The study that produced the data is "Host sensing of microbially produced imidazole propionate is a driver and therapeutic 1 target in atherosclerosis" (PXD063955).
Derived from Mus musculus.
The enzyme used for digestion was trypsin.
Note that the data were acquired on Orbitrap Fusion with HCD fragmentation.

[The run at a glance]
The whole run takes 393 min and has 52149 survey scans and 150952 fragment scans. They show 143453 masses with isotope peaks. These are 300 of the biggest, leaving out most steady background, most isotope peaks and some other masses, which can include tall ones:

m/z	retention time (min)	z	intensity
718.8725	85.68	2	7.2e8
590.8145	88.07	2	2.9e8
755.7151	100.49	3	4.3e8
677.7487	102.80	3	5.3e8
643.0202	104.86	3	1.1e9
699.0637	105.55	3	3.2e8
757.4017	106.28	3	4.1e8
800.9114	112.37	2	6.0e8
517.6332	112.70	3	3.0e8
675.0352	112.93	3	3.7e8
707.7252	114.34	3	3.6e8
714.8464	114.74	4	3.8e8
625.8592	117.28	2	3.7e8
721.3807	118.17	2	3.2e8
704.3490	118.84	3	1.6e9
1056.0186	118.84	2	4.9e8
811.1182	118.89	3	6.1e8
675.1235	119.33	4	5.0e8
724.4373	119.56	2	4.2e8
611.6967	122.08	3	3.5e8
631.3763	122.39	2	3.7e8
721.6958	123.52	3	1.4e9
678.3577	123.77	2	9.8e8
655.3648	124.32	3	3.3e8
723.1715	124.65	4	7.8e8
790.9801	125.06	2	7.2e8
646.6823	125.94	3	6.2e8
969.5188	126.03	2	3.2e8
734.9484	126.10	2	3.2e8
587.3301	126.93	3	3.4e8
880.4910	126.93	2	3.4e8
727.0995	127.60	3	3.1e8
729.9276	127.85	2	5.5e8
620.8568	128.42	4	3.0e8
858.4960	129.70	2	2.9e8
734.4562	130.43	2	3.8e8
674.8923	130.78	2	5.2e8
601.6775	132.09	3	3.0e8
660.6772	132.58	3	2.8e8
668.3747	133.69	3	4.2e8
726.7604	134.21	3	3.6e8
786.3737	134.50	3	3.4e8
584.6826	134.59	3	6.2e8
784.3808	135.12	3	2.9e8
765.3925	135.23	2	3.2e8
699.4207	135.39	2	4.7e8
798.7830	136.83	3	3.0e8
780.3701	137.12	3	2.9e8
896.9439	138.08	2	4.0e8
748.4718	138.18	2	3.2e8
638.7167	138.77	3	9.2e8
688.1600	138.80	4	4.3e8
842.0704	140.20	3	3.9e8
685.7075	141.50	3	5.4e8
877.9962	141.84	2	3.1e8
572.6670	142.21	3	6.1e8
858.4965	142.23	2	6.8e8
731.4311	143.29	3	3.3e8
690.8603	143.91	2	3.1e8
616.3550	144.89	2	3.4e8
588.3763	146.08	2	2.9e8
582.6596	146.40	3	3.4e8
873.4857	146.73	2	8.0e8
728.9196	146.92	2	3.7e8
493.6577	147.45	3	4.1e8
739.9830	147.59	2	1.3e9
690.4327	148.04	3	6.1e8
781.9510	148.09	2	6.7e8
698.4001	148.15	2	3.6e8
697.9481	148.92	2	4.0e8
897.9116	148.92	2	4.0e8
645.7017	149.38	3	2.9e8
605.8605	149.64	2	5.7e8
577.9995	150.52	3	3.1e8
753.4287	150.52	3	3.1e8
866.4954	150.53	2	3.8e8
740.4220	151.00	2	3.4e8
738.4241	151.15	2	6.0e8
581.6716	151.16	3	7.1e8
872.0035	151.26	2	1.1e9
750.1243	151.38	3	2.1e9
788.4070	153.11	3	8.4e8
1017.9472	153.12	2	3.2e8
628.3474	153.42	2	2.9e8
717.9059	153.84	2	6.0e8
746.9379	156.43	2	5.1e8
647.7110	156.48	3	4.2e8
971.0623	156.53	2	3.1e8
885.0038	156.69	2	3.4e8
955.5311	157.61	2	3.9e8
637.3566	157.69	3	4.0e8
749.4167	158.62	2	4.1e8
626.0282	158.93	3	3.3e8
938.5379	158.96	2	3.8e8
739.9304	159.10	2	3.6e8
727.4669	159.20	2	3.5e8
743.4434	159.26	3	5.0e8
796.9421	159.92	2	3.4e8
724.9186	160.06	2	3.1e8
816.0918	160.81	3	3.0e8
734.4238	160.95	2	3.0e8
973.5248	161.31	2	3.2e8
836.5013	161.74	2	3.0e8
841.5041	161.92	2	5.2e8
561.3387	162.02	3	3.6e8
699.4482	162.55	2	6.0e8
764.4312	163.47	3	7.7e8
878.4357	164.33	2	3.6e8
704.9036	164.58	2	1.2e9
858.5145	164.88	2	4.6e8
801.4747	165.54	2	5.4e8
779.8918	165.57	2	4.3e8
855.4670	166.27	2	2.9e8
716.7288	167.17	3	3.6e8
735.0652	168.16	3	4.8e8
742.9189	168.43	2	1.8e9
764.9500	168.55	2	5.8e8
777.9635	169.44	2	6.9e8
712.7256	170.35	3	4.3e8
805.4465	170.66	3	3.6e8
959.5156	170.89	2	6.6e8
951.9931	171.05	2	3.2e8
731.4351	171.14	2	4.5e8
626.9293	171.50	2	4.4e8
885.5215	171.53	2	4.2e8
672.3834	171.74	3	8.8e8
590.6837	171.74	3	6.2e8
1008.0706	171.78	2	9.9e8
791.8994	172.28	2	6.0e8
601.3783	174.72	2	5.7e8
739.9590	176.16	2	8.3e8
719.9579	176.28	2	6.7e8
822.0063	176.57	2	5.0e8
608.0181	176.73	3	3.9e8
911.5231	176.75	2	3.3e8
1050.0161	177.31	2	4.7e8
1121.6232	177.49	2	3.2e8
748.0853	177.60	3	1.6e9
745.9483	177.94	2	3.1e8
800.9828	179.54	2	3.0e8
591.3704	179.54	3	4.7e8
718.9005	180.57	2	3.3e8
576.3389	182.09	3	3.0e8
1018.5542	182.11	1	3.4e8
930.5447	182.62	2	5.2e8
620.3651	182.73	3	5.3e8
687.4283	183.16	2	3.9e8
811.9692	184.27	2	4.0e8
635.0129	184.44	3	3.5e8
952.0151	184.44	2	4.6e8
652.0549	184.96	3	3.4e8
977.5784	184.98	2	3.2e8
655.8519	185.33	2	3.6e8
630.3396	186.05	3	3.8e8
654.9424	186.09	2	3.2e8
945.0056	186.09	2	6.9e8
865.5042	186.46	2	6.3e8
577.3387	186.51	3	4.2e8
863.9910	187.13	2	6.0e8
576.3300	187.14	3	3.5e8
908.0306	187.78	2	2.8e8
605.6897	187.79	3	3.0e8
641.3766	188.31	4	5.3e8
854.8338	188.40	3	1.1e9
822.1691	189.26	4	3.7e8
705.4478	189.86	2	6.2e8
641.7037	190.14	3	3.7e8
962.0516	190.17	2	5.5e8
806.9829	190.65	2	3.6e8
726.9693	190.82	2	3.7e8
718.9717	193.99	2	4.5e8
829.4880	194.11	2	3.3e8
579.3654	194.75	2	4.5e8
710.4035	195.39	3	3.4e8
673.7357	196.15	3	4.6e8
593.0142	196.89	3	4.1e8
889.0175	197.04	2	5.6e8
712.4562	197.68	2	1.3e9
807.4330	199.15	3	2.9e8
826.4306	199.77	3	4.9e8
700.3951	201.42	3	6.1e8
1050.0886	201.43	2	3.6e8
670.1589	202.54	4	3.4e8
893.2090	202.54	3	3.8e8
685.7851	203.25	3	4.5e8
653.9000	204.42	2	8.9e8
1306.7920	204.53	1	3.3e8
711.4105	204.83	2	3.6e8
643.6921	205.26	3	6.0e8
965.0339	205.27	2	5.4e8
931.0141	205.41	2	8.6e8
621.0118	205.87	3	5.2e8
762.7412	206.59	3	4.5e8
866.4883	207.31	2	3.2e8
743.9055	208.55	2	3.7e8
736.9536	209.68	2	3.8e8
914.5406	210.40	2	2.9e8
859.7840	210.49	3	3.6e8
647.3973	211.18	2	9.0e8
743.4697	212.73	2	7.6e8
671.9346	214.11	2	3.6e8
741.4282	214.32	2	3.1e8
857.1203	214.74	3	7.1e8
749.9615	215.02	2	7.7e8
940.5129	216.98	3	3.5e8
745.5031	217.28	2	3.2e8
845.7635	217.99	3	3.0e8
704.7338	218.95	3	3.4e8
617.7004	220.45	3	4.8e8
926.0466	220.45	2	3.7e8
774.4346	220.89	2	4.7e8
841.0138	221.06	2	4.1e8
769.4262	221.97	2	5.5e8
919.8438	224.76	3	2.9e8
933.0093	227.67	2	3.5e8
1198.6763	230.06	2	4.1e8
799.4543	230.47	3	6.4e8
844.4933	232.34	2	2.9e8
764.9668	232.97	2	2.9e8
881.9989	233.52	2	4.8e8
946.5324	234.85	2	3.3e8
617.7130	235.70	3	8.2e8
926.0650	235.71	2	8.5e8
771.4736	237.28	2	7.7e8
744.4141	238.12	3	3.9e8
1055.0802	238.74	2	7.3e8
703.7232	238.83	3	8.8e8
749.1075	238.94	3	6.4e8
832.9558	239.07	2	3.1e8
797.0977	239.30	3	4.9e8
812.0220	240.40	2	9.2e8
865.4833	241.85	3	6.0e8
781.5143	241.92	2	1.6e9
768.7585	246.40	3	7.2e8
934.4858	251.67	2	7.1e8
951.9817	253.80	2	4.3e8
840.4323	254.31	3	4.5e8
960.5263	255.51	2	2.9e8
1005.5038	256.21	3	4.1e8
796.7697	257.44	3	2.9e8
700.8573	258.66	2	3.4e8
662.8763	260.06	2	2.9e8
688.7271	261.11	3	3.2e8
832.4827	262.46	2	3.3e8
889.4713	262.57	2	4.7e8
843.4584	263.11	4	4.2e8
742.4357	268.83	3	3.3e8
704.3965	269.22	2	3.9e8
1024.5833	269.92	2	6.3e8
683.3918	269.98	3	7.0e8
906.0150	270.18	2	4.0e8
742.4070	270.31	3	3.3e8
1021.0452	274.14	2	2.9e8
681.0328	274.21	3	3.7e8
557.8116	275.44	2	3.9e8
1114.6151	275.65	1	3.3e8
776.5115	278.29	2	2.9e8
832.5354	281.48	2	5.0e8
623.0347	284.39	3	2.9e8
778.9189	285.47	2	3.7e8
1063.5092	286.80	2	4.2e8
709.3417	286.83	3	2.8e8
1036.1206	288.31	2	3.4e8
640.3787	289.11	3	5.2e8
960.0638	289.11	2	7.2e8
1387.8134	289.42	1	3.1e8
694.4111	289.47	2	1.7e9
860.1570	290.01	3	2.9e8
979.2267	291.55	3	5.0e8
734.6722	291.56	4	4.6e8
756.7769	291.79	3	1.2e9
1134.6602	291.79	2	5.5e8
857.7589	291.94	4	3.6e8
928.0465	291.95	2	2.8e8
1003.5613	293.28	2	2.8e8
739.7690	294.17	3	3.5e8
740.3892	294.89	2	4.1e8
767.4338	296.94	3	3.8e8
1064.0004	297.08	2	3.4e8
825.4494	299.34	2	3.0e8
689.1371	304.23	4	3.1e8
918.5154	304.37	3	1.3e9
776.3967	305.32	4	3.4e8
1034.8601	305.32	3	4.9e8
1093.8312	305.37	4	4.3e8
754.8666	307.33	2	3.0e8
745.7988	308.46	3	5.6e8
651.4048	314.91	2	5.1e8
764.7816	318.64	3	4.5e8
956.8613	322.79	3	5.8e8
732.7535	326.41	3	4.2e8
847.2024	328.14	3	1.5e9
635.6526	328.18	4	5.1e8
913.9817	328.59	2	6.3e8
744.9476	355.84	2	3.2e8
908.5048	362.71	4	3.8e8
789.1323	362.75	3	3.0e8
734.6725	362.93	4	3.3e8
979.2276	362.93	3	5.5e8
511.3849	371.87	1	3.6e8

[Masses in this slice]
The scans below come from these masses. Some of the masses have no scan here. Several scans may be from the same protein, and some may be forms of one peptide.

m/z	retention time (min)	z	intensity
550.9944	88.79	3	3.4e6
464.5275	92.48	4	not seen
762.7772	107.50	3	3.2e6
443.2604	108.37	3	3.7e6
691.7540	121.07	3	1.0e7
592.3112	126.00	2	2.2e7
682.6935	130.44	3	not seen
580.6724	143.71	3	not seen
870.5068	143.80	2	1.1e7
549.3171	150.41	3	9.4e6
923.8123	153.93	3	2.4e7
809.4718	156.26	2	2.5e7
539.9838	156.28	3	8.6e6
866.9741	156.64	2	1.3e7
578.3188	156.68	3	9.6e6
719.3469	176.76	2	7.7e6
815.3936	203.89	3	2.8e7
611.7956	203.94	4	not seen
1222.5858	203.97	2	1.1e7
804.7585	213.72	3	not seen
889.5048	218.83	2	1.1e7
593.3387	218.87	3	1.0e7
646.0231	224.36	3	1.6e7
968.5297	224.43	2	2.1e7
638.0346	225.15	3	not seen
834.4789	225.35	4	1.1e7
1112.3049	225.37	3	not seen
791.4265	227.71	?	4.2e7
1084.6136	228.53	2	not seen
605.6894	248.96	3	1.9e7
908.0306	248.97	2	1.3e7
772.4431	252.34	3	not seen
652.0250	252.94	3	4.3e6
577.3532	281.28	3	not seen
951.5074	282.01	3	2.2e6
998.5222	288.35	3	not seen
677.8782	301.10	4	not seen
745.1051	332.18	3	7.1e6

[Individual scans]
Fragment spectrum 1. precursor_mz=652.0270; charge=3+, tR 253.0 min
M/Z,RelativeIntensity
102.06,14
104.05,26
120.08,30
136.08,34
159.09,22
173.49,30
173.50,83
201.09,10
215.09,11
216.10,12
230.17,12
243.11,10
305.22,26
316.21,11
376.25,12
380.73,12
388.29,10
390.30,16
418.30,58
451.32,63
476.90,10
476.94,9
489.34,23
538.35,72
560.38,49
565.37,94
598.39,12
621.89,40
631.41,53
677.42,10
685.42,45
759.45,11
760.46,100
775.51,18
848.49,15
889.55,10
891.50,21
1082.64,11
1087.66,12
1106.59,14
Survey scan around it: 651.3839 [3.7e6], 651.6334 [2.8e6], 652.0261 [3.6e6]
Peptide matches:
1) [TMTpro]-ALAAEMTNYFSK[TMTpro] (99%)
Source protein: Activating signal cointegrator 1 complex subunit 3 (Ascc3, E9PZJ8)
Peak labels: 102.06 imm(E), 104.05 imm(M), 120.08 imm(F), 136.08 imm(Y), 201.09 internal AE, 216.10 internal TN, 305.22 whole tag, 376.25 b1, 451.32 y1, 489.34 b2, 538.35 y2, 560.38 b3, 631.41 b4, 685.42 y3, 760.46 b5, 848.49 y4, 891.50 b6, 1106.59 b8

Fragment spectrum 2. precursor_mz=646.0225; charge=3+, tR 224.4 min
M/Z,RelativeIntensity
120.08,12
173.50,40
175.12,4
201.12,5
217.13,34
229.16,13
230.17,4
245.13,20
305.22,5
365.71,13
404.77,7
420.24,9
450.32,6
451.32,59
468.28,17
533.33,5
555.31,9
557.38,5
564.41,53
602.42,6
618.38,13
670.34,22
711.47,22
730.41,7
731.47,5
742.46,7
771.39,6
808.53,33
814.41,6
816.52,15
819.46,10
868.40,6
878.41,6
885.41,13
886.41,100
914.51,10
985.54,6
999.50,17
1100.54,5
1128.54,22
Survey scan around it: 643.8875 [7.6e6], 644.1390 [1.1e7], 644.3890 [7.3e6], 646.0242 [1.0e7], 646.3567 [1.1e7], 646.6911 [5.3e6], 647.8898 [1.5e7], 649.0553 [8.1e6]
Peptide matches:
1) [TMTpro]-YSDTDIEPFLK[TMTpro] (99%)
Source protein: Cytoskeleton-associated protein 5 (Ckap5, A2AGT5)
Peak labels: 120.08 imm(F), 217.13 internal PF-CO, 245.13 internal PF, 305.22 whole tag, 404.77 y4++, 451.32 y1, 468.28 b1, 555.31 b2, 564.41 y2, 670.34 b3, 711.47 y3, 771.39 b4, 808.53 y4, 868.40 b5-H2O, 886.41 b5, 999.50 b6, 1100.54 a7, 1128.54 b7

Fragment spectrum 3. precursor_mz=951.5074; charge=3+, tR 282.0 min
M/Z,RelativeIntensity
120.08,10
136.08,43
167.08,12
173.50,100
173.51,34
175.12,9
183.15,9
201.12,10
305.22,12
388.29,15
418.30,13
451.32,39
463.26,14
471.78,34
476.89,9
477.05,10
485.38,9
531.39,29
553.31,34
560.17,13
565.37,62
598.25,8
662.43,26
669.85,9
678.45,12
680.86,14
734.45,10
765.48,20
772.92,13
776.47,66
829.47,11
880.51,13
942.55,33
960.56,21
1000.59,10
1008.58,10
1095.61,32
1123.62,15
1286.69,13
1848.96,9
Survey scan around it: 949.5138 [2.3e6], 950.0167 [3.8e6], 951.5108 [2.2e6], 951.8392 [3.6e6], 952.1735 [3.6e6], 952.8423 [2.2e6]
Peptide matches:
1) [TMTpro]-LIMNPSYYSLGDVSQDSINK[TMTpro] (99%)
Source protein: Activating signal cointegrator 1 complex subunit 3 (Ascc3, E9PZJ8)
Peak labels: 136.08 imm(Y), 201.12 internal SL, 305.22 whole tag, 418.30 b1, 451.32 y1, 531.39 b2, 565.37 y2, 598.25 internal PSYYS, 662.43 b3, 678.45 y3, 765.48 y4, 776.47 b4, 880.51 y5, 942.55 b6-H2O, 960.56 b6, 1008.58 y6, 1095.61 y7, 1123.62 b7, 1286.69 b8

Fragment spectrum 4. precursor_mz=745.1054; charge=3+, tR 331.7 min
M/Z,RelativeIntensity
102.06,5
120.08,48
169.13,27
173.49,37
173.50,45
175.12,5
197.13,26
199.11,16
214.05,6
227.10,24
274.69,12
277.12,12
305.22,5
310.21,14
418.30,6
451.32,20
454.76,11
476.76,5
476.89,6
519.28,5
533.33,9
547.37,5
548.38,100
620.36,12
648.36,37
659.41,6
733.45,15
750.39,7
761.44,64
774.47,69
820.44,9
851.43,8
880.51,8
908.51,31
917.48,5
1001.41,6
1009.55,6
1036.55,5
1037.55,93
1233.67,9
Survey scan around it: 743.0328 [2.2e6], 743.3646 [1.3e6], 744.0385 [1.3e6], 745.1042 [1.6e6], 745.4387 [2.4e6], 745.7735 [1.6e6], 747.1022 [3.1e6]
Peptide matches:
1) [TMTpro]-LDDIFEPVLIPEPK[TMTpro] (99%)
Source protein: Cytoskeleton-associated protein 5 (Ckap5, A2AGT5)
Peak labels: 102.06 imm(E), 120.08 imm(F), 169.13 internal PV-CO, 197.13 internal PV, 199.11 internal EP-CO, 227.10 internal EP, 274.69 y2++, 277.12 internal FE, 305.22 whole tag, 310.21 internal PVL, 418.30 b1, 451.32 y1, 533.33 b2, 548.38 y2, 620.36 a3, 648.36 b3, 659.41 y3-H2O, 733.45 a4, 761.44 b4, 774.47 y4, 880.51 a5, 908.51 b5, 1037.55 b6, 1233.67 b8

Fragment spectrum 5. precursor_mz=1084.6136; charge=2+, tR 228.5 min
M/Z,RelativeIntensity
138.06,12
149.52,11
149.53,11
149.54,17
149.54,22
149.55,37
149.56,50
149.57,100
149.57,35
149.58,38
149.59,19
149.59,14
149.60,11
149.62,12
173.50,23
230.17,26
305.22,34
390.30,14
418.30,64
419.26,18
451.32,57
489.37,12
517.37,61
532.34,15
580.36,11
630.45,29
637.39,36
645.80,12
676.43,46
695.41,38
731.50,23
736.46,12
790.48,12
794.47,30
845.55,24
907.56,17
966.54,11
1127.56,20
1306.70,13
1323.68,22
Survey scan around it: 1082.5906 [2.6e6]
Peptide matches:
1) [TMTpro]-NIYVLQDLDNPGAK[TMTpro] (98%)
Source protein: X-ray repair cross-complementing protein 6 (Xrcc6, P23475)
Peak labels: 305.22 whole tag, 419.26 b1, 451.32 y1, 532.34 b2, 676.43 y4, 695.41 b3, 790.48 y5, 794.47 b4, 907.56 b5

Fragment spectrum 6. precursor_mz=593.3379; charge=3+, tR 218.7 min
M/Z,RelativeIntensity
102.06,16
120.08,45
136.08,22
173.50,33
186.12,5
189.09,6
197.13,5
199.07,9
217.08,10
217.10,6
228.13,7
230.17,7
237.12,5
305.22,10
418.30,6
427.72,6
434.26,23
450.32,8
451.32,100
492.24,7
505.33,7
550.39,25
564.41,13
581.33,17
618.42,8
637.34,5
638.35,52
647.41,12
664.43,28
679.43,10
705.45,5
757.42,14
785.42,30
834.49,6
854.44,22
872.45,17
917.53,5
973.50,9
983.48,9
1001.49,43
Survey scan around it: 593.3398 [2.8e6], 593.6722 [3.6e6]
Peptide matches:
1) [TMTpro]-EFGFSELNVK[TMTpro] (99%)
Source protein: Cytoskeleton-associated protein 5 (Ckap5, A2AGT5)
Peak labels: 102.06 imm(E), 120.08 imm(F), 189.09 internal SE-CO, 199.07 internal SE-H2O, 217.08 internal SE, 228.13 internal LN, 305.22 whole tag, 434.26 b1, 451.32 y1, 550.39 y2, 581.33 b2, 638.35 b3, 647.41 y3-NH3, 664.43 y3, 757.42 a4, 785.42 b4, 854.44 b5-H2O, 872.45 b5, 973.50 a6, 983.48 b6-H2O, 1001.49 b6
Likely co-fragmented peptide: [TMTpro]-LSISETYDLK[TMTpro] [z=3] - 505.33 b2, 564.41 y2, 618.42 b3, 679.43 y3, 705.45 b4, 834.49 b5

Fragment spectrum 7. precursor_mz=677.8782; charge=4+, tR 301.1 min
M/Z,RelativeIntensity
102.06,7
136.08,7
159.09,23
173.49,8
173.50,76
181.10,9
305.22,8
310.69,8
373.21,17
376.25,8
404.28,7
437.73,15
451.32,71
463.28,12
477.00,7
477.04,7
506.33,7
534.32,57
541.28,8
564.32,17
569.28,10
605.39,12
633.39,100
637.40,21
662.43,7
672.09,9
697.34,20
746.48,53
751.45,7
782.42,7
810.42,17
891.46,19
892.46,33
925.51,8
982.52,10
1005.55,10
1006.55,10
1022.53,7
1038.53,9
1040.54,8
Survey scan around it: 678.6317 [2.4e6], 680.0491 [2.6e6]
Peptide matches:
1) [TMTpro]-ASAVLPPTC[Carbamidomethyl]IQLLDSSNWK[TMTpro] (99%)
Source protein: Cytoskeleton-associated protein 5 (Ckap5, A2AGT5)
Peak labels: 159.09 imm(W), 305.22 whole tag, 310.69 y2-NH3++, 376.25 b1, 451.32 y1, 463.28 b2, 506.33 a3, 534.32 b3, 569.28 internal PPTC[Carbamidomethyl]I, 605.39 a4, 633.39 b4, 637.40 y2, 697.34 internal PPTC[Carbamidomethyl]IQ, 746.48 b5, 751.45 y3, 925.51 y5, 1022.53 y6-H2O, 1040.54 y6

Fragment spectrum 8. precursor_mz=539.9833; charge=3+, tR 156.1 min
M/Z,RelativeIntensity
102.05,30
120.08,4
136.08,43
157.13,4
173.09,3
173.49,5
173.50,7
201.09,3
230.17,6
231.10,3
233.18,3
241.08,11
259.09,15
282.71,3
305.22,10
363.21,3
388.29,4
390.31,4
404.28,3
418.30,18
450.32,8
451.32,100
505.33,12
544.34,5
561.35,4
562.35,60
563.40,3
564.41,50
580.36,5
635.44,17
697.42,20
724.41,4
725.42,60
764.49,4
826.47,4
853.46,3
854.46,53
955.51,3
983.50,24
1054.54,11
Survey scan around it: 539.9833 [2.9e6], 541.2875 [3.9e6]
Peptide matches:
1) [TMTpro]-LSGYEEALK[TMTpro] (99%)
Source protein: Cytoskeleton-associated protein 5 (Ckap5, A2AGT5)
Peak labels: 102.05 imm(E), 136.08 imm(Y), 173.09 internal EA-CO, 201.09 internal EA, 231.10 internal EE-CO, 241.08 internal EE-H2O, 259.09 internal EE, 282.71 y2++, 305.22 whole tag, 390.31 a1, 418.30 b1, 451.32 y1, 505.33 b2, 544.34 b3-H2O, 562.35 b3, 564.41 y2, 635.44 y3, 697.42 a4, 725.42 b4, 764.49 y4, 826.47 a5, 854.46 b5, 955.51 a6, 983.50 b6, 1054.54 b7

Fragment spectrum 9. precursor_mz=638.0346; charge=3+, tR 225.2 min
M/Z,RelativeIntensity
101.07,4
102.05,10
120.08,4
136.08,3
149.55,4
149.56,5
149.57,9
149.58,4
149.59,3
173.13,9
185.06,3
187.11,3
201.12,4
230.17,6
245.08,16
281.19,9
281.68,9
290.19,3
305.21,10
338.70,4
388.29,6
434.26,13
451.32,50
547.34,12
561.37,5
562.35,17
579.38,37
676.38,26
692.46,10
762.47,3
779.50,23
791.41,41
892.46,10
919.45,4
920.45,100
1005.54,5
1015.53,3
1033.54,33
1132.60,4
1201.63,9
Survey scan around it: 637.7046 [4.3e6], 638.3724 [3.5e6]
Peptide matches:
1) [TMTpro]-ELESELQSLQK[TMTpro] (99%)
Source protein: Kinesin-like protein KIF15 (Kif15, Q6P9L6)
Peak labels: 101.07 imm(Q), 102.05 imm(E), 173.13 internal SL-CO, 201.12 internal SL, 281.68 y2-NH3++, 290.19 y2++, 305.21 whole tag, 434.26 b1, 451.32 y1, 547.34 b2, 561.37 y2-H2O, 562.35 y2-NH3, 579.38 y2, 676.38 b3, 692.46 y3, 762.47 y4-NH3, 779.50 y4, 892.46 b5, 1005.54 b6

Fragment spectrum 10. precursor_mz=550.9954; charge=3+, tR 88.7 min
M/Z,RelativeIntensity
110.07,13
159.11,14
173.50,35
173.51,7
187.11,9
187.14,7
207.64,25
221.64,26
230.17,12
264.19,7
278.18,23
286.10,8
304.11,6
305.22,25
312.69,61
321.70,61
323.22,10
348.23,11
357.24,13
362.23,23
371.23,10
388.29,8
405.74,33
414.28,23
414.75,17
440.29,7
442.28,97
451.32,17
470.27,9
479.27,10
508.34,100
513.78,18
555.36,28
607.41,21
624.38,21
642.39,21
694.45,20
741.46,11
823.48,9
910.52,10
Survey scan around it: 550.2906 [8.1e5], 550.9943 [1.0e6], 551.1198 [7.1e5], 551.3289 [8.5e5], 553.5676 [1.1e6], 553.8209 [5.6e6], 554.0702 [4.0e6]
Peptide matches:
1) [TMTpro]-IEPPSESRK[TMTpro] (90%)
Source protein: Teashirt homolog 2 (Tshz2, Q68FE9)
Peak labels: 451.32 y1, 607.41 y2, 694.45 y3, 741.46 b4, 823.48 y4, 910.52 y5

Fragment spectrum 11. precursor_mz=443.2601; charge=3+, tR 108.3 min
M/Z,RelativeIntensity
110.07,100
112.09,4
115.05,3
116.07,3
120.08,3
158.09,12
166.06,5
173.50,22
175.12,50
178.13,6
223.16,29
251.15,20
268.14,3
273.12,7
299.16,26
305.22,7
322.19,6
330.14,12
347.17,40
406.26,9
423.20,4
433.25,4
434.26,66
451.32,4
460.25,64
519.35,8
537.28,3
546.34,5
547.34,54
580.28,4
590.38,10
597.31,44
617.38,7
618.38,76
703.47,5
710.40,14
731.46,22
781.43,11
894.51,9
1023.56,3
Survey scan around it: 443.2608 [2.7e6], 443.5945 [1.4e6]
Peptide matches:
1) [TMTpro]-EIAIHIGDR (99%)
Source protein: Cytoskeleton-associated protein 5 (Ckap5, A2AGT5)
Peak labels: 110.07 imm(H), 112.09 imm(R-NH3), 158.09 y1-NH3, 175.12 y1, 223.16 internal IH-CO, 251.15 internal IH, 273.12 y2-NH3, 299.16 y5++, 305.22 whole tag, 322.19 internal AIH, 330.14 y3-NH3, 347.17 y3, 406.26 a1, 423.20 internal HIGD, 434.26 b1, 460.25 y4, 519.35 a2, 547.34 b2, 580.28 y5-NH3, 590.38 a3, 597.31 y5, 618.38 b3, 703.47 a4, 710.40 y6, 731.46 b4, 781.43 y7, 894.51 y8

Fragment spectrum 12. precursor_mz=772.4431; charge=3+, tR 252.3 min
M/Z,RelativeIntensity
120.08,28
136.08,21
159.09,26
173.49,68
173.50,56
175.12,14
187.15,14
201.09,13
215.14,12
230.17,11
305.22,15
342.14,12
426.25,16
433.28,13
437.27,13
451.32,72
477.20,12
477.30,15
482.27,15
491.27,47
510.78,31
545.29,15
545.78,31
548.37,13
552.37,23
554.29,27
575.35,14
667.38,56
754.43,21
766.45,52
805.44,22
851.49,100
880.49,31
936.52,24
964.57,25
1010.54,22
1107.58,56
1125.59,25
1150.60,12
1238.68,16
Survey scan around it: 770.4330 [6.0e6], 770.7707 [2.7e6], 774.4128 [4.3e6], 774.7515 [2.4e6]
Peptide matches:
1) [TMTpro]-TFNVNTGSLLLPSDTK[TMTpro] (99%)
Source protein: X-ray repair cross-complementing protein 6 (Xrcc6, P23475)
Peak labels: 120.08 imm(F), 305.22 whole tag, 426.25 y5++, 451.32 y1, 552.37 y2, 667.38 b3, 754.43 y4, 766.45 b4, 851.49 y5, 880.49 b5, 964.57 y6, 1107.58 b8-H2O, 1125.59 b8, 1238.68 b9

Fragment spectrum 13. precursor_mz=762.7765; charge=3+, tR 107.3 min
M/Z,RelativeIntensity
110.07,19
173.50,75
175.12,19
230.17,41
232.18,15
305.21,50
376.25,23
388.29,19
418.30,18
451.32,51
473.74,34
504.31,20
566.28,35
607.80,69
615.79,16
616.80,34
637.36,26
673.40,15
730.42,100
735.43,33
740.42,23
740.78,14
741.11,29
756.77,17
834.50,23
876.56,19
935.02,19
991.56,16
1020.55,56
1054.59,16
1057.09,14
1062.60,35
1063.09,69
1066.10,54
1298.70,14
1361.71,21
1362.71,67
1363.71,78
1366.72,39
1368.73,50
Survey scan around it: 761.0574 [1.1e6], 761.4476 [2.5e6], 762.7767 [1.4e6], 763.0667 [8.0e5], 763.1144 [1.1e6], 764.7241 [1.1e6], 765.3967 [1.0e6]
Peptide matches:
1) [TMTpro]-LNQEK[TMTpro]EEVEQK[TMTpro] (90%)
Source protein: Kinesin-like protein KIF15 (Kif15, Q6P9L6)
Peak labels: 305.21 whole tag, 418.30 b1, 451.32 y1, 740.42 b7++, 756.77 prec-H2O+++, 935.02 y10++

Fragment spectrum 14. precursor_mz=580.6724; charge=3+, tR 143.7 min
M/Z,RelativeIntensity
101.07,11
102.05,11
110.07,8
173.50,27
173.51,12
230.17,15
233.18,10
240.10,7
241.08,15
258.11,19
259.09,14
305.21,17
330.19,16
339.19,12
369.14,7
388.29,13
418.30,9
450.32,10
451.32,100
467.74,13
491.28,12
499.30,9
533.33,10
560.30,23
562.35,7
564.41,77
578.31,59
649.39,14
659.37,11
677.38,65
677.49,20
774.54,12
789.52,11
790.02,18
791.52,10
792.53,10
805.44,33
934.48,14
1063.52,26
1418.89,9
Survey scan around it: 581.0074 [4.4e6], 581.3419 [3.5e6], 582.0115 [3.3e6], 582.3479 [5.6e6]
Peptide matches:
1) [TMTpro]-GESVQEELLK[TMTpro] (99%)
Source protein: Cytoskeleton-associated protein 5 (Ckap5, A2AGT5)
Peak labels: 101.07 imm(Q), 102.05 imm(E), 240.10 internal QE-H2O, 241.08 internal EE-H2O, 258.11 internal QE, 259.09 internal EE, 305.21 whole tag, 451.32 y1, 491.28 b2, 560.30 b3-H2O, 564.41 y2, 578.31 b3, 649.39 a4, 659.37 b4-H2O, 677.38 b4, 677.49 y3, 805.44 b5, 934.48 b6, 1063.52 b7

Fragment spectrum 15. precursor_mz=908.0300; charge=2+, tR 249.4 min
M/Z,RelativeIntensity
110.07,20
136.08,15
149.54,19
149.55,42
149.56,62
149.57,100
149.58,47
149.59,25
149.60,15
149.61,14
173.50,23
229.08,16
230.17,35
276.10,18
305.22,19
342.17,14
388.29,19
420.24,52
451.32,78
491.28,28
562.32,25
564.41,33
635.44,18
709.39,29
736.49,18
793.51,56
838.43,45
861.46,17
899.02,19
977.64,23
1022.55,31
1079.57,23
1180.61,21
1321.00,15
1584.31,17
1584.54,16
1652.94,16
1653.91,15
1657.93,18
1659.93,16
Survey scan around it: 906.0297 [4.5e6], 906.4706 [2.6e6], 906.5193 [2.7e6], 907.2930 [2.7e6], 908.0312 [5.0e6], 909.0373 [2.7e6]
Peptide matches:
1) [TMTpro]-DAAFEALGTALK[TMTpro] (99%)
Source protein: Cytoskeleton-associated protein 5 (Ckap5, A2AGT5)
Peak labels: 305.22 whole tag, 420.24 b1, 451.32 y1, 491.28 b2, 562.32 b3, 564.41 y2, 635.44 y3, 709.39 b4, 736.49 y4, 793.51 y5, 838.43 b5, 899.02 prec-H2O++, 977.64 y7, 1022.55 b7, 1079.57 b8, 1180.61 b9

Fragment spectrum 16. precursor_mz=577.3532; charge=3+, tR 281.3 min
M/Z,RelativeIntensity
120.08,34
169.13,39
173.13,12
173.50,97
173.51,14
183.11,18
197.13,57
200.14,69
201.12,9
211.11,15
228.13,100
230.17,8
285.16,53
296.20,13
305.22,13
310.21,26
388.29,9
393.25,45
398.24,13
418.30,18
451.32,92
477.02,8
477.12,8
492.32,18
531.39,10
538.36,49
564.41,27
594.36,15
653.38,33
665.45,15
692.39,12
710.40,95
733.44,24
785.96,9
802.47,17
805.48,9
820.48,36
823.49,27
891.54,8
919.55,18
Peptide matches:
1) NLGIPVITVLGDSK[TMTpro] (99%)
Source protein: Cytoskeleton-associated protein 5 (Ckap5, A2AGT5)
Peak labels: 169.13 internal PV-CO, 173.13 internal TV-CO, 183.11 internal TV-H2O, 197.13 internal PV, 200.14 a2, 201.12 internal TV, 211.11 b2-NH3, 228.13 b2, 285.16 b3, 305.22 whole tag, 310.21 internal IPV, 398.24 b4, 451.32 y1, 538.36 y2, 594.36 b6, 653.38 y3, 692.39 y4-H2O, 710.40 y4, 805.48 y5-H2O, 823.49 y5

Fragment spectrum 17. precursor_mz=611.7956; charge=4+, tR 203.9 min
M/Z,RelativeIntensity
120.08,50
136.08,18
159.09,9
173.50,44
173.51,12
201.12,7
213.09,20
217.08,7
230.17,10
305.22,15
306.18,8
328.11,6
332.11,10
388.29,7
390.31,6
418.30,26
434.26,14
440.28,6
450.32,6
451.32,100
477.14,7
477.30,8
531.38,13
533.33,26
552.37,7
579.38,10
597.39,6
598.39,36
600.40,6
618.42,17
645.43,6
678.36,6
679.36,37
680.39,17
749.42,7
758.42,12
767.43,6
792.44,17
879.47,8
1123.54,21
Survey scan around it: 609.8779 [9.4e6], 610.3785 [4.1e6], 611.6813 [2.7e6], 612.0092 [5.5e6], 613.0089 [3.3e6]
Peptide matches:
1) [TMTpro]-EVFSSSDTDPDMAFC[Carbamidomethyl]K[TMTpro] (90%)
Source protein: Multifunctional procollagen lysine hydroxylase and glycosyltransferase LH3 (Plod3, Q9R0E1)
Peak labels: 120.08 imm(F), 305.22 whole tag, 306.18 y2++, 328.11 internal DPD, 332.11 internal DTD, 434.26 b1, 451.32 y1, 533.33 b2, 680.39 b3, 749.42 b4-H2O, 758.42 y3, 767.43 b4

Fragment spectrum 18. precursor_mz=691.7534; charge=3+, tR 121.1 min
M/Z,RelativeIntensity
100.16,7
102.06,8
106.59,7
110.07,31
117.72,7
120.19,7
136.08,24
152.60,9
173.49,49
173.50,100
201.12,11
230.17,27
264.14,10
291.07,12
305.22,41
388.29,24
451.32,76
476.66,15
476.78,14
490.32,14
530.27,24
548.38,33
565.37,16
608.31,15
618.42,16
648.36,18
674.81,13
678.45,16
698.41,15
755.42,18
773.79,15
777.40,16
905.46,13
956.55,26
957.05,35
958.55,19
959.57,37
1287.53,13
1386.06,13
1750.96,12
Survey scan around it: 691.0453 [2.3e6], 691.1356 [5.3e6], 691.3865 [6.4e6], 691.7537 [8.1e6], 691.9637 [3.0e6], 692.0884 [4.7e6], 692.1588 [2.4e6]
Peptide matches:
1) [TMTpro]-IFISAPYWLINK[TMTpro] (90%)
Source protein: Vacuolar protein sorting 13D (Vps13d, B1ART2)
Peak labels: 136.08 imm(Y), 305.22 whole tag, 451.32 y1, 565.37 b2, 678.45 b3, 698.41 y9++

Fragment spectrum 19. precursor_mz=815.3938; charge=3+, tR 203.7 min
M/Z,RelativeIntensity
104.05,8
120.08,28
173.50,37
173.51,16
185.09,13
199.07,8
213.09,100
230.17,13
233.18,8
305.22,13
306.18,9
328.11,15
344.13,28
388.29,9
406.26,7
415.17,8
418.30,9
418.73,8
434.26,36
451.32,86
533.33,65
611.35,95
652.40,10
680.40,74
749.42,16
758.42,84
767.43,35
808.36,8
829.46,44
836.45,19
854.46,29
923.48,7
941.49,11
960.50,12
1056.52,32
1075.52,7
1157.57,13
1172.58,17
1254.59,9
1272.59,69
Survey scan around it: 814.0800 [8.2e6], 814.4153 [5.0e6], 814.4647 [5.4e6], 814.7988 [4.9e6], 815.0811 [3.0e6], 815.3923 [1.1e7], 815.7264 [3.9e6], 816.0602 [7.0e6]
The same neutral mass as scan 17, in a different charge state and at about the same time. The peaks in common include that scan's b1, b2, b3, b4, y1, y2++ and y3.
Peptide matches:
1) [TMTpro]-EVFSSSDTDPDMAFC[Carbamidomethyl]K[TMTpro] (99%)
Source protein: Multifunctional procollagen lysine hydroxylase and glycosyltransferase LH3 (Plod3, Q9R0E1)
Peak labels: 104.05 imm(M), 120.08 imm(F), 185.09 internal DP-CO, 213.09 internal DP, 305.22 whole tag, 306.18 y2++, 328.11 internal DPD, 344.13 internal PDM, 406.26 a1, 415.17 internal PDMA, 434.26 b1, 451.32 y1, 533.33 b2, 611.35 y2, 652.40 a3, 680.40 b3, 749.42 b4-H2O, 758.42 y3, 767.43 b4, 829.46 y4, 836.45 b5-H2O, 854.46 b5, 923.48 b6-H2O, 941.49 b6, 960.50 y5, 1056.52 b7, 1075.52 y6, 1157.57 b8, 1172.58 y7, 1254.59 b9-H2O, 1272.59 b9

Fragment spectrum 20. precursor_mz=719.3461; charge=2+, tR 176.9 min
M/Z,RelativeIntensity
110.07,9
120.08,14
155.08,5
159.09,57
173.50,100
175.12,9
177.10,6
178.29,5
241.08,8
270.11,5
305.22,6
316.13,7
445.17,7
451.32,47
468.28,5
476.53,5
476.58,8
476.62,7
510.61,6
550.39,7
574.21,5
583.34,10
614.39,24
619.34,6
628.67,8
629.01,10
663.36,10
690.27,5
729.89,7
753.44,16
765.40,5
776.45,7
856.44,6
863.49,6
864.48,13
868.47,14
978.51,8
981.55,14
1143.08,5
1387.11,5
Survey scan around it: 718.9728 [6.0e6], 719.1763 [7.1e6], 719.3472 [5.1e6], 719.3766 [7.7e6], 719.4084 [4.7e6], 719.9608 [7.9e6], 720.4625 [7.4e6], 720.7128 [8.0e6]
Peptide matches:
1) [Acetyl]-SEWESYYK[TMTpro] (99%)
Source protein: X-ray repair cross-complementing protein 6 (Xrcc6, P23475)
Peak labels: 159.09 imm(W), 241.08 b2-H2O, 305.22 whole tag, 445.17 b3, 451.32 y1, 574.21 b4, 614.39 y2, 864.48 y4

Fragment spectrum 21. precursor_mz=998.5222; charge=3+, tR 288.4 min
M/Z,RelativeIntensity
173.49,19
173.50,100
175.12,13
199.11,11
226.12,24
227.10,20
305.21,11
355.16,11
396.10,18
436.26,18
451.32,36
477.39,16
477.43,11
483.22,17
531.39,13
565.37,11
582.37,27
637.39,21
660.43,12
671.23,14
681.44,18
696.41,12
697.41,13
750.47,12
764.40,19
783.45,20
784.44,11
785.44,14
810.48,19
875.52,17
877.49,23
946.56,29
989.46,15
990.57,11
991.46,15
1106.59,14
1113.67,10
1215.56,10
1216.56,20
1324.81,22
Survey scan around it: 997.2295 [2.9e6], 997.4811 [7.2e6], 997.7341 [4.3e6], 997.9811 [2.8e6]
Peptide matches:
1) [TMTpro]-LLESQAC[Carbamidomethyl]LQDSYDNLQEVMK[TMTpro] picked at isotope +1 (85%)
Source protein: Kinesin-like protein KIF15 (Kif15, Q6P9L6)
Peak labels: 305.21 whole tag, 451.32 y1, 531.39 b2, 582.37 y2, 660.43 b3, 681.44 y3, 810.48 y4, 875.52 b5, 946.56 b6, 1106.59 b7

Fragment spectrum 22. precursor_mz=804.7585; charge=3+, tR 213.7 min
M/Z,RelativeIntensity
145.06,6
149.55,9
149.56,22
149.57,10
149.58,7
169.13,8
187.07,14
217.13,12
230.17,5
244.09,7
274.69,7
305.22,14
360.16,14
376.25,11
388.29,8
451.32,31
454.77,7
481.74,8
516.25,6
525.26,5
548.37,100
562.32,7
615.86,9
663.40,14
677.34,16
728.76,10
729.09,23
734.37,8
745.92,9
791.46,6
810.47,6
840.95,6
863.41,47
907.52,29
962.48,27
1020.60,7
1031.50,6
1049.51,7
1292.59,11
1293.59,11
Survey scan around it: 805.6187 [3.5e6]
Peptide matches:
1) [TMTpro]-AGEDGEVSGEGVLPFDPK[TMTpro] picked at isotope +1 (99%)
Source protein: Activating signal cointegrator 1 complex subunit 3 (Ascc3, E9PZJ8)
Peak labels: 145.06 internal SG, 187.07 internal GE, 244.09 internal GEG, 274.69 y2++, 305.22 whole tag, 360.16 internal PFD, 376.25 b1, 451.32 y1, 548.37 y2, 562.32 b3, 663.40 y3, 677.34 b4, 734.37 b5, 810.47 y4, 863.41 b6, 907.52 y5, 962.48 b7, 1020.60 y6, 1031.50 b8-H2O, 1049.51 b8, 1292.59 b11, 1293.59 b11 13C

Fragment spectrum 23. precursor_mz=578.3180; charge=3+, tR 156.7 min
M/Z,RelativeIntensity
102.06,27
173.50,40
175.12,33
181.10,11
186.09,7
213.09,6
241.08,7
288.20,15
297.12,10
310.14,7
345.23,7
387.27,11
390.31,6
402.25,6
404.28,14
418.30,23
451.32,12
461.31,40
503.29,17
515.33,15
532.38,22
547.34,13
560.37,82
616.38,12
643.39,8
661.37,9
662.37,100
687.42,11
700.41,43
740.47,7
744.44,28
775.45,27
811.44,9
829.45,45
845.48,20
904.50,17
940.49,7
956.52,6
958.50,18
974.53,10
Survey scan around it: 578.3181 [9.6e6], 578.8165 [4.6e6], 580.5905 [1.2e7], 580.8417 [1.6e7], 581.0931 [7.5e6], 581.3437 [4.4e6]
Peptide matches:
1) [TMTpro]-IEDLEEGQQVIR (99%)
Source protein: Cytoskeleton-associated protein 5 (Ckap5, A2AGT5)
Peak labels: 102.06 imm(E), 175.12 y1, 186.09 internal GQ, 288.20 y2, 387.27 y3, 390.31 a1, 418.30 b1, 515.33 y4, 547.34 b2, 643.39 y5, 662.37 b3, 700.41 y6, 775.45 b4, 811.44 y7-H2O, 829.45 y7, 904.50 b5, 940.49 y8-H2O, 958.50 y8
Likely co-fragmented peptide: [TMTpro]-VGVPTETGALTLNR [z=3] - 402.25 y3, 461.31 b2, 503.29 y4, 560.37 b3, 616.38 y5, 687.42 y6, 744.44 y7, 845.48 y8, 974.53 y9

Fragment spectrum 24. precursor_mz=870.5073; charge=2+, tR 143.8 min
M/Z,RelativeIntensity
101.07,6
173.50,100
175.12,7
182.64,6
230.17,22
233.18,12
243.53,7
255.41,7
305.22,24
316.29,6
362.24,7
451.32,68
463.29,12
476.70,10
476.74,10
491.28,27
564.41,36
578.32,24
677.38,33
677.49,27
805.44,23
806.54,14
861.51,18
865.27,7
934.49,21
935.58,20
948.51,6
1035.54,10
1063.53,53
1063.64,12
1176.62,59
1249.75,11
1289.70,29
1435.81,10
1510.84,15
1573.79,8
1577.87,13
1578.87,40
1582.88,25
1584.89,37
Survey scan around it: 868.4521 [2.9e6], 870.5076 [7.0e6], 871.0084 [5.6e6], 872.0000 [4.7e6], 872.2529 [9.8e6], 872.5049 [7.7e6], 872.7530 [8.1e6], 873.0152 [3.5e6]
Same neutral mass as scan 14, in a different charge state and at about the same time. Shared peaks include scan 14's b3, b4, b5, b6, b7, y1, y2 and y3.
Peptide matches:
1) [TMTpro]-GESVQEELLK[TMTpro] (99%)
Source protein: Cytoskeleton-associated protein 5 (Ckap5, A2AGT5)
Peak labels: 101.07 imm(Q), 305.22 whole tag, 362.24 b1, 451.32 y1, 463.29 a2, 491.28 b2, 564.41 y2, 578.32 b3, 677.38 b4, 677.49 y3, 805.44 b5, 806.54 y4, 861.51 prec-H2O++, 934.49 b6, 935.58 y5, 1035.54 a7, 1063.53 b7, 1063.64 y6, 1176.62 b8, 1249.75 y8, 1289.70 b9

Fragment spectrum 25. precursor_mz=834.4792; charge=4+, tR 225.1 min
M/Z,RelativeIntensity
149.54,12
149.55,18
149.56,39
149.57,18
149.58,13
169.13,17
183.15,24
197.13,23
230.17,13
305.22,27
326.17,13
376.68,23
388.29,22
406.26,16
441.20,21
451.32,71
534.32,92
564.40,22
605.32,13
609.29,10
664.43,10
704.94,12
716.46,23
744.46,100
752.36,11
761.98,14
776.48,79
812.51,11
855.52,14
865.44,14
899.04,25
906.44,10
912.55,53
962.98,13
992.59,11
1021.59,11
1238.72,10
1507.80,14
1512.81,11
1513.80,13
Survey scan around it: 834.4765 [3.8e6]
Peptide matches:
1) [TMTpro]-TQPIPAPVEDSVSSTIEAK[TMTpro]PDLK[TMTpro] (90%)
Source protein: Cytoskeleton-associated protein 5 (Ckap5, A2AGT5)
Peak labels: 169.13 internal PV-CO, 197.13 internal PV, 305.22 whole tag, 326.17 internal PVE, 406.26 b1, 441.20 internal PVED, 451.32 y1, 534.32 b2, 564.40 y2, 609.29 internal PAPVED, 704.94 y7++, 716.46 a4, 744.46 b4, 776.48 y4, 855.52 y10++, 899.04 y11++, 912.55 b6

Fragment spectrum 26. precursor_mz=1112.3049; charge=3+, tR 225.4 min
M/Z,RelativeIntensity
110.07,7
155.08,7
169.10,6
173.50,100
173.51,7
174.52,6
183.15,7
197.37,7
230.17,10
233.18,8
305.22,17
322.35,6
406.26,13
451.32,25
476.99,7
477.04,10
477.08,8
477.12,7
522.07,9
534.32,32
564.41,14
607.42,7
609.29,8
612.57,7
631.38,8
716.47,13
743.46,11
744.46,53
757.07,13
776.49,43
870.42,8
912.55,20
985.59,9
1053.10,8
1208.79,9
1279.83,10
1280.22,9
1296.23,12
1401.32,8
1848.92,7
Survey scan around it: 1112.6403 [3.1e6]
The same neutral mass as scan 25, in a different charge state and at about the same time. Shared peaks include that scan's b1, b2, b4, b6, y1, y2 and y4.
Peptide matches:
1) [TMTpro]-TQPIPAPVEDSVSSTIEAK[TMTpro]PDLK[TMTpro] (90%)
Source protein: Cytoskeleton-associated protein 5 (Ckap5, A2AGT5)
Peak labels: 169.10 internal PA, 305.22 whole tag, 406.26 b1, 451.32 y1, 534.32 b2, 564.41 y2, 609.29 internal PAPVED, 631.38 b3, 716.47 a4, 744.46 b4, 776.49 y4, 912.55 b6, 1208.79 y5, 1279.83 y6, 1280.22 b19++, 1296.23 y19++

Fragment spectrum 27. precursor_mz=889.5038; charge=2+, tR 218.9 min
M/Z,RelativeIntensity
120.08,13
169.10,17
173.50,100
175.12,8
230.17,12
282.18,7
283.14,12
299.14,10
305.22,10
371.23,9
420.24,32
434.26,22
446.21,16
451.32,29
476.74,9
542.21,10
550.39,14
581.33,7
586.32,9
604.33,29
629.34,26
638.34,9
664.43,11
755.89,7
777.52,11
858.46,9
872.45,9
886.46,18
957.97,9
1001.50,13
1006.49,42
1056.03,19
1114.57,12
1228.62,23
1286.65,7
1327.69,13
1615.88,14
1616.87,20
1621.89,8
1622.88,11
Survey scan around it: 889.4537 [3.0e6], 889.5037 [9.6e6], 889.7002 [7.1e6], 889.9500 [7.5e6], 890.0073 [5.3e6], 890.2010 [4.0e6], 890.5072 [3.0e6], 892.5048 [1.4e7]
The same neutral mass as scan 6, at another charge and at about the same time. Recurring here: scan 6's b1, b2, b3, b5, b6, y1, y2 and y3.
Peptide matches:
1) [TMTpro]-EFGFSELNVK[TMTpro] (99%)
Source protein: Cytoskeleton-associated protein 5 (Ckap5, A2AGT5)
Peak labels: 120.08 imm(F), 305.22 whole tag, 434.26 b1, 451.32 y1, 550.39 y2, 581.33 b2, 638.34 b3, 664.43 y3, 777.52 y4, 872.45 b5, 1001.50 b6, 1114.57 b7, 1228.62 b8, 1327.69 b9

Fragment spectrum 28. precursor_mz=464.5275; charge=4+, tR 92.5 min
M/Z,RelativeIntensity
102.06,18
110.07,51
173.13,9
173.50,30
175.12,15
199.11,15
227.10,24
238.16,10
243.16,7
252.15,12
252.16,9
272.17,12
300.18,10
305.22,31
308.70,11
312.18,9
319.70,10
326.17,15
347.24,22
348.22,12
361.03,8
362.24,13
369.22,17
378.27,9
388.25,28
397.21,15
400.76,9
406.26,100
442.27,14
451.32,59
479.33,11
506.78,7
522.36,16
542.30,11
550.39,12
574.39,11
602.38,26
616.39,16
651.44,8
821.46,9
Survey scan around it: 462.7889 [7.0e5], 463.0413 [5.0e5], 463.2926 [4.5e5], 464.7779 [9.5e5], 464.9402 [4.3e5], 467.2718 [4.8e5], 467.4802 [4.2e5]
Peptide matches:
1) [TMTpro]-TPPHFQAHLAK[TMTpro] (99%)
Source protein: Kinesin-like protein KIF15 (Kif15, Q6P9L6)
Peak labels: 110.07 imm(H), 305.22 whole tag, 369.22 b4++, 378.27 a1, 406.26 b1, 451.32 y1, 506.78 b6++, 522.36 y2, 542.30 b7++

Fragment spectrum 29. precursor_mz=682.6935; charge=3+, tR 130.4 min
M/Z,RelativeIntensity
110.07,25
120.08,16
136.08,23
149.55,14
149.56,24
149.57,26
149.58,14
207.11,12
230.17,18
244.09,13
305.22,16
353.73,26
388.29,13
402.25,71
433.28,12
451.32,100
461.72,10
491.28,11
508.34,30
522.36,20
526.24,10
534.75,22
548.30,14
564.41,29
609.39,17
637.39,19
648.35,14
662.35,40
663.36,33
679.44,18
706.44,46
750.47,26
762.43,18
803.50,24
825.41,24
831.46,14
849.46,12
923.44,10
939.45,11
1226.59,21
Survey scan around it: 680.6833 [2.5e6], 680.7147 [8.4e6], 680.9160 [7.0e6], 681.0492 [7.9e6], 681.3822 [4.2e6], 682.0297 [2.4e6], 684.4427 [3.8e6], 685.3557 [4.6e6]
Peptide matches:
1) [TMTpro]-QDNYNEEVADLK[TMTpro] (99%)
Source protein: Activating signal cointegrator 1 complex subunit 3 (Ascc3, E9PZJ8)
Peak labels: 136.08 imm(Y), 305.22 whole tag, 433.28 b1, 451.32 y1, 548.30 b2, 564.41 y2, 662.35 b3, 679.44 y3, 750.47 y4, 825.41 b4, 939.45 b5

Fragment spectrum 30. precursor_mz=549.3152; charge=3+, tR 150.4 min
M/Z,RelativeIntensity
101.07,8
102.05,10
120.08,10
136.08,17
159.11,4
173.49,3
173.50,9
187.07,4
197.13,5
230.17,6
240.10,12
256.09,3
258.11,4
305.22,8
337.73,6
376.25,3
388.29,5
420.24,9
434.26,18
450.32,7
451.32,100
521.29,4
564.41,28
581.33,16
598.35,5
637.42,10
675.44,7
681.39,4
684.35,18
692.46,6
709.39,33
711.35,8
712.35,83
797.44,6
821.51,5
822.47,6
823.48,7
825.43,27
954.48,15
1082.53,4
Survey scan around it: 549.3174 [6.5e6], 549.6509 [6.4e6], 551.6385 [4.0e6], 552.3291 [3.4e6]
Peptide matches:
1) [TMTpro]-DEYIEQLK[TMTpro] (98%)
Source protein: Cytoskeleton-associated protein 5 (Ckap5, A2AGT5)
Peak labels: 101.07 imm(Q), 102.05 imm(E), 136.08 imm(Y), 240.10 internal EQ-H2O, 258.11 internal EQ, 305.22 whole tag, 420.24 b1, 451.32 y1, 521.29 a2, 564.41 y2, 675.44 y3-NH3, 684.35 a3, 692.46 y3, 712.35 b3, 797.44 a4, 821.51 y4, 825.43 b4, 954.48 b5, 1082.53 b6

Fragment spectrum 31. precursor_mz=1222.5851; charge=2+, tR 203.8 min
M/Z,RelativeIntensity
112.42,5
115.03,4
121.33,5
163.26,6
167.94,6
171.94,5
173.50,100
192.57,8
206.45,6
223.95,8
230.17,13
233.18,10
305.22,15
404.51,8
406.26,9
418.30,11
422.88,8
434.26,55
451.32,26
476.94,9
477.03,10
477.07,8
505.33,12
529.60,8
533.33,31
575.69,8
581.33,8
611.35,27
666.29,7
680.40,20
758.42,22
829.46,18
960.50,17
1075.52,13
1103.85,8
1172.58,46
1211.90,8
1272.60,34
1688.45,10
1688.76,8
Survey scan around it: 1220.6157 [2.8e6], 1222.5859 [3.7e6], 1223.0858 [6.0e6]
The same neutral mass as scan 17, at another charge and at about the same time. Recurring here: scan 17's b1, b2, b3, y1 and y3.
Peptide matches:
1) [TMTpro]-EVFSSSDTDPDMAFC[Carbamidomethyl]K[TMTpro] (99%)
Source protein: Multifunctional procollagen lysine hydroxylase and glycosyltransferase LH3 (Plod3, Q9R0E1)
Peak labels: 305.22 whole tag, 406.26 a1, 434.26 b1, 451.32 y1, 505.33 a2, 533.33 b2, 611.35 y2, 680.40 b3, 758.42 y3, 829.46 y4, 960.50 y5, 1075.52 y6, 1172.58 y7, 1272.60 b9

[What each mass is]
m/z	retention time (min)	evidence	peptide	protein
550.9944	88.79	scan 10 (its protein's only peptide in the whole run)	[TMTpro]-IEPPSESRK[TMTpro]	Tshz2 (rests on one peptide)
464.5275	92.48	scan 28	[TMTpro]-TPPHFQAHLAK[TMTpro]	Kif15
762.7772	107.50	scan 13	[TMTpro]-LNQEK[TMTpro]EEVEQK[TMTpro]	Kif15
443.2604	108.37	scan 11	[TMTpro]-EIAIHIGDR	Ckap5
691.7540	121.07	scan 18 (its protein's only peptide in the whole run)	[TMTpro]-IFISAPYWLINK[TMTpro]	Vps13d (rests on one peptide)
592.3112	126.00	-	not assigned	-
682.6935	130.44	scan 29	[TMTpro]-QDNYNEEVADLK[TMTpro]	Ascc3
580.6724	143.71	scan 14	[TMTpro]-GESVQEELLK[TMTpro]	Ckap5
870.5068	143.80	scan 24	[TMTpro]-GESVQEELLK[TMTpro]	Ckap5
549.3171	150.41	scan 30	[TMTpro]-DEYIEQLK[TMTpro]	Ckap5
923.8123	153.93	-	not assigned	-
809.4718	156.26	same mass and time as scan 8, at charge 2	[TMTpro]-LSGYEEALK[TMTpro]	Ckap5
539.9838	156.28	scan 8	[TMTpro]-LSGYEEALK[TMTpro]	Ckap5
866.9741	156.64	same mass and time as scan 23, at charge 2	[TMTpro]-IEDLEEGQQVIR	Ckap5
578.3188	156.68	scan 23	[TMTpro]-IEDLEEGQQVIR	Ckap5
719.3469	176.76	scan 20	[Acetyl]-SEWESYYK[TMTpro]	Xrcc6
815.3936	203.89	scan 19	[TMTpro]-EVFSSSDTDPDMAFC[Carbamidomethyl]K[TMTpro]	Plod3
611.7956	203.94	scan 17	[TMTpro]-EVFSSSDTDPDMAFC[Carbamidomethyl]K[TMTpro]	Plod3
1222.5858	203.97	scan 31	[TMTpro]-EVFSSSDTDPDMAFC[Carbamidomethyl]K[TMTpro]	Plod3
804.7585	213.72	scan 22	[TMTpro]-AGEDGEVSGEGVLPFDPK[TMTpro] picked at isotope +1	Ascc3
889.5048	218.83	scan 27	[TMTpro]-EFGFSELNVK[TMTpro]	Ckap5
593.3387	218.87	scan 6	[TMTpro]-EFGFSELNVK[TMTpro]	Ckap5
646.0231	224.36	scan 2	[TMTpro]-YSDTDIEPFLK[TMTpro]	Ckap5
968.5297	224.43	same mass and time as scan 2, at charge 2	[TMTpro]-YSDTDIEPFLK[TMTpro]	Ckap5
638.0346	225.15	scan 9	[TMTpro]-ELESELQSLQK[TMTpro]	Kif15
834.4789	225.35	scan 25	[TMTpro]-TQPIPAPVEDSVSSTIEAK[TMTpro]PDLK[TMTpro]	Ckap5
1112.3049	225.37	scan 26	[TMTpro]-TQPIPAPVEDSVSSTIEAK[TMTpro]PDLK[TMTpro]	Ckap5
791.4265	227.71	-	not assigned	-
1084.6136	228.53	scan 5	[TMTpro]-NIYVLQDLDNPGAK[TMTpro]	Xrcc6
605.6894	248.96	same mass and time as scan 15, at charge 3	[TMTpro]-DAAFEALGTALK[TMTpro]	Ckap5
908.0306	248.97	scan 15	[TMTpro]-DAAFEALGTALK[TMTpro]	Ckap5
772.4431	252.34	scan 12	[TMTpro]-TFNVNTGSLLLPSDTK[TMTpro]	Xrcc6
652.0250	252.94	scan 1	[TMTpro]-ALAAEMTNYFSK[TMTpro]	Ascc3
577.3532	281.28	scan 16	NLGIPVITVLGDSK[TMTpro]	Ckap5
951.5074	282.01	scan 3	[TMTpro]-LIMNPSYYSLGDVSQDSINK[TMTpro]	Ascc3
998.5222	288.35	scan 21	[TMTpro]-LLESQAC[Carbamidomethyl]LQDSYDNLQEVMK[TMTpro] picked at isotope +1	Kif15
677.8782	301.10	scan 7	[TMTpro]-ASAVLPPTC[Carbamidomethyl]IQLLDSSNWK[TMTpro]	Ckap5
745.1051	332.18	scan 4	[TMTpro]-LDDIFEPVLIPEPK[TMTpro]	Ckap5

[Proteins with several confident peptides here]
- Scans 1, 3, 22 and 29: 4 peptides of Activating signal cointegrator 1 complex subunit 3 (Ascc3, E9PZJ8). These scans cover residues 19-30, 354-371, 542-553 and 1764-1783 of its 2198 residues.
- Scans 2, 4, 6, 7, 8, 11, 14, 15, 16, 23, 24, 25, 26, 27 and 30: 12 peptides of Cytoskeleton-associated protein 5 (Ckap5, A2AGT5). These scans cover residues 25-33, 122-131, 457-468, 596-614, 745-754, 941-954, 1103-1125, 1190-1197, 1370-1378, 1510-1523, 1655-1666 and 1860-1870 of its 2032 residues.
- Scans 5, 12 and 20: 3 peptides of X-ray repair cross-complementing protein 6 (Xrcc6, P23475). These scans cover residues 2-9, 99-112 and 300-315 of its 608 residues.
- Scans 9, 13, 21 and 28: 4 peptides of Kinesin-like protein KIF15 (Kif15, Q6P9L6). These scans cover residues 615-625, 856-875, 1107-1117 and 1144-1154 of its 1387 residues.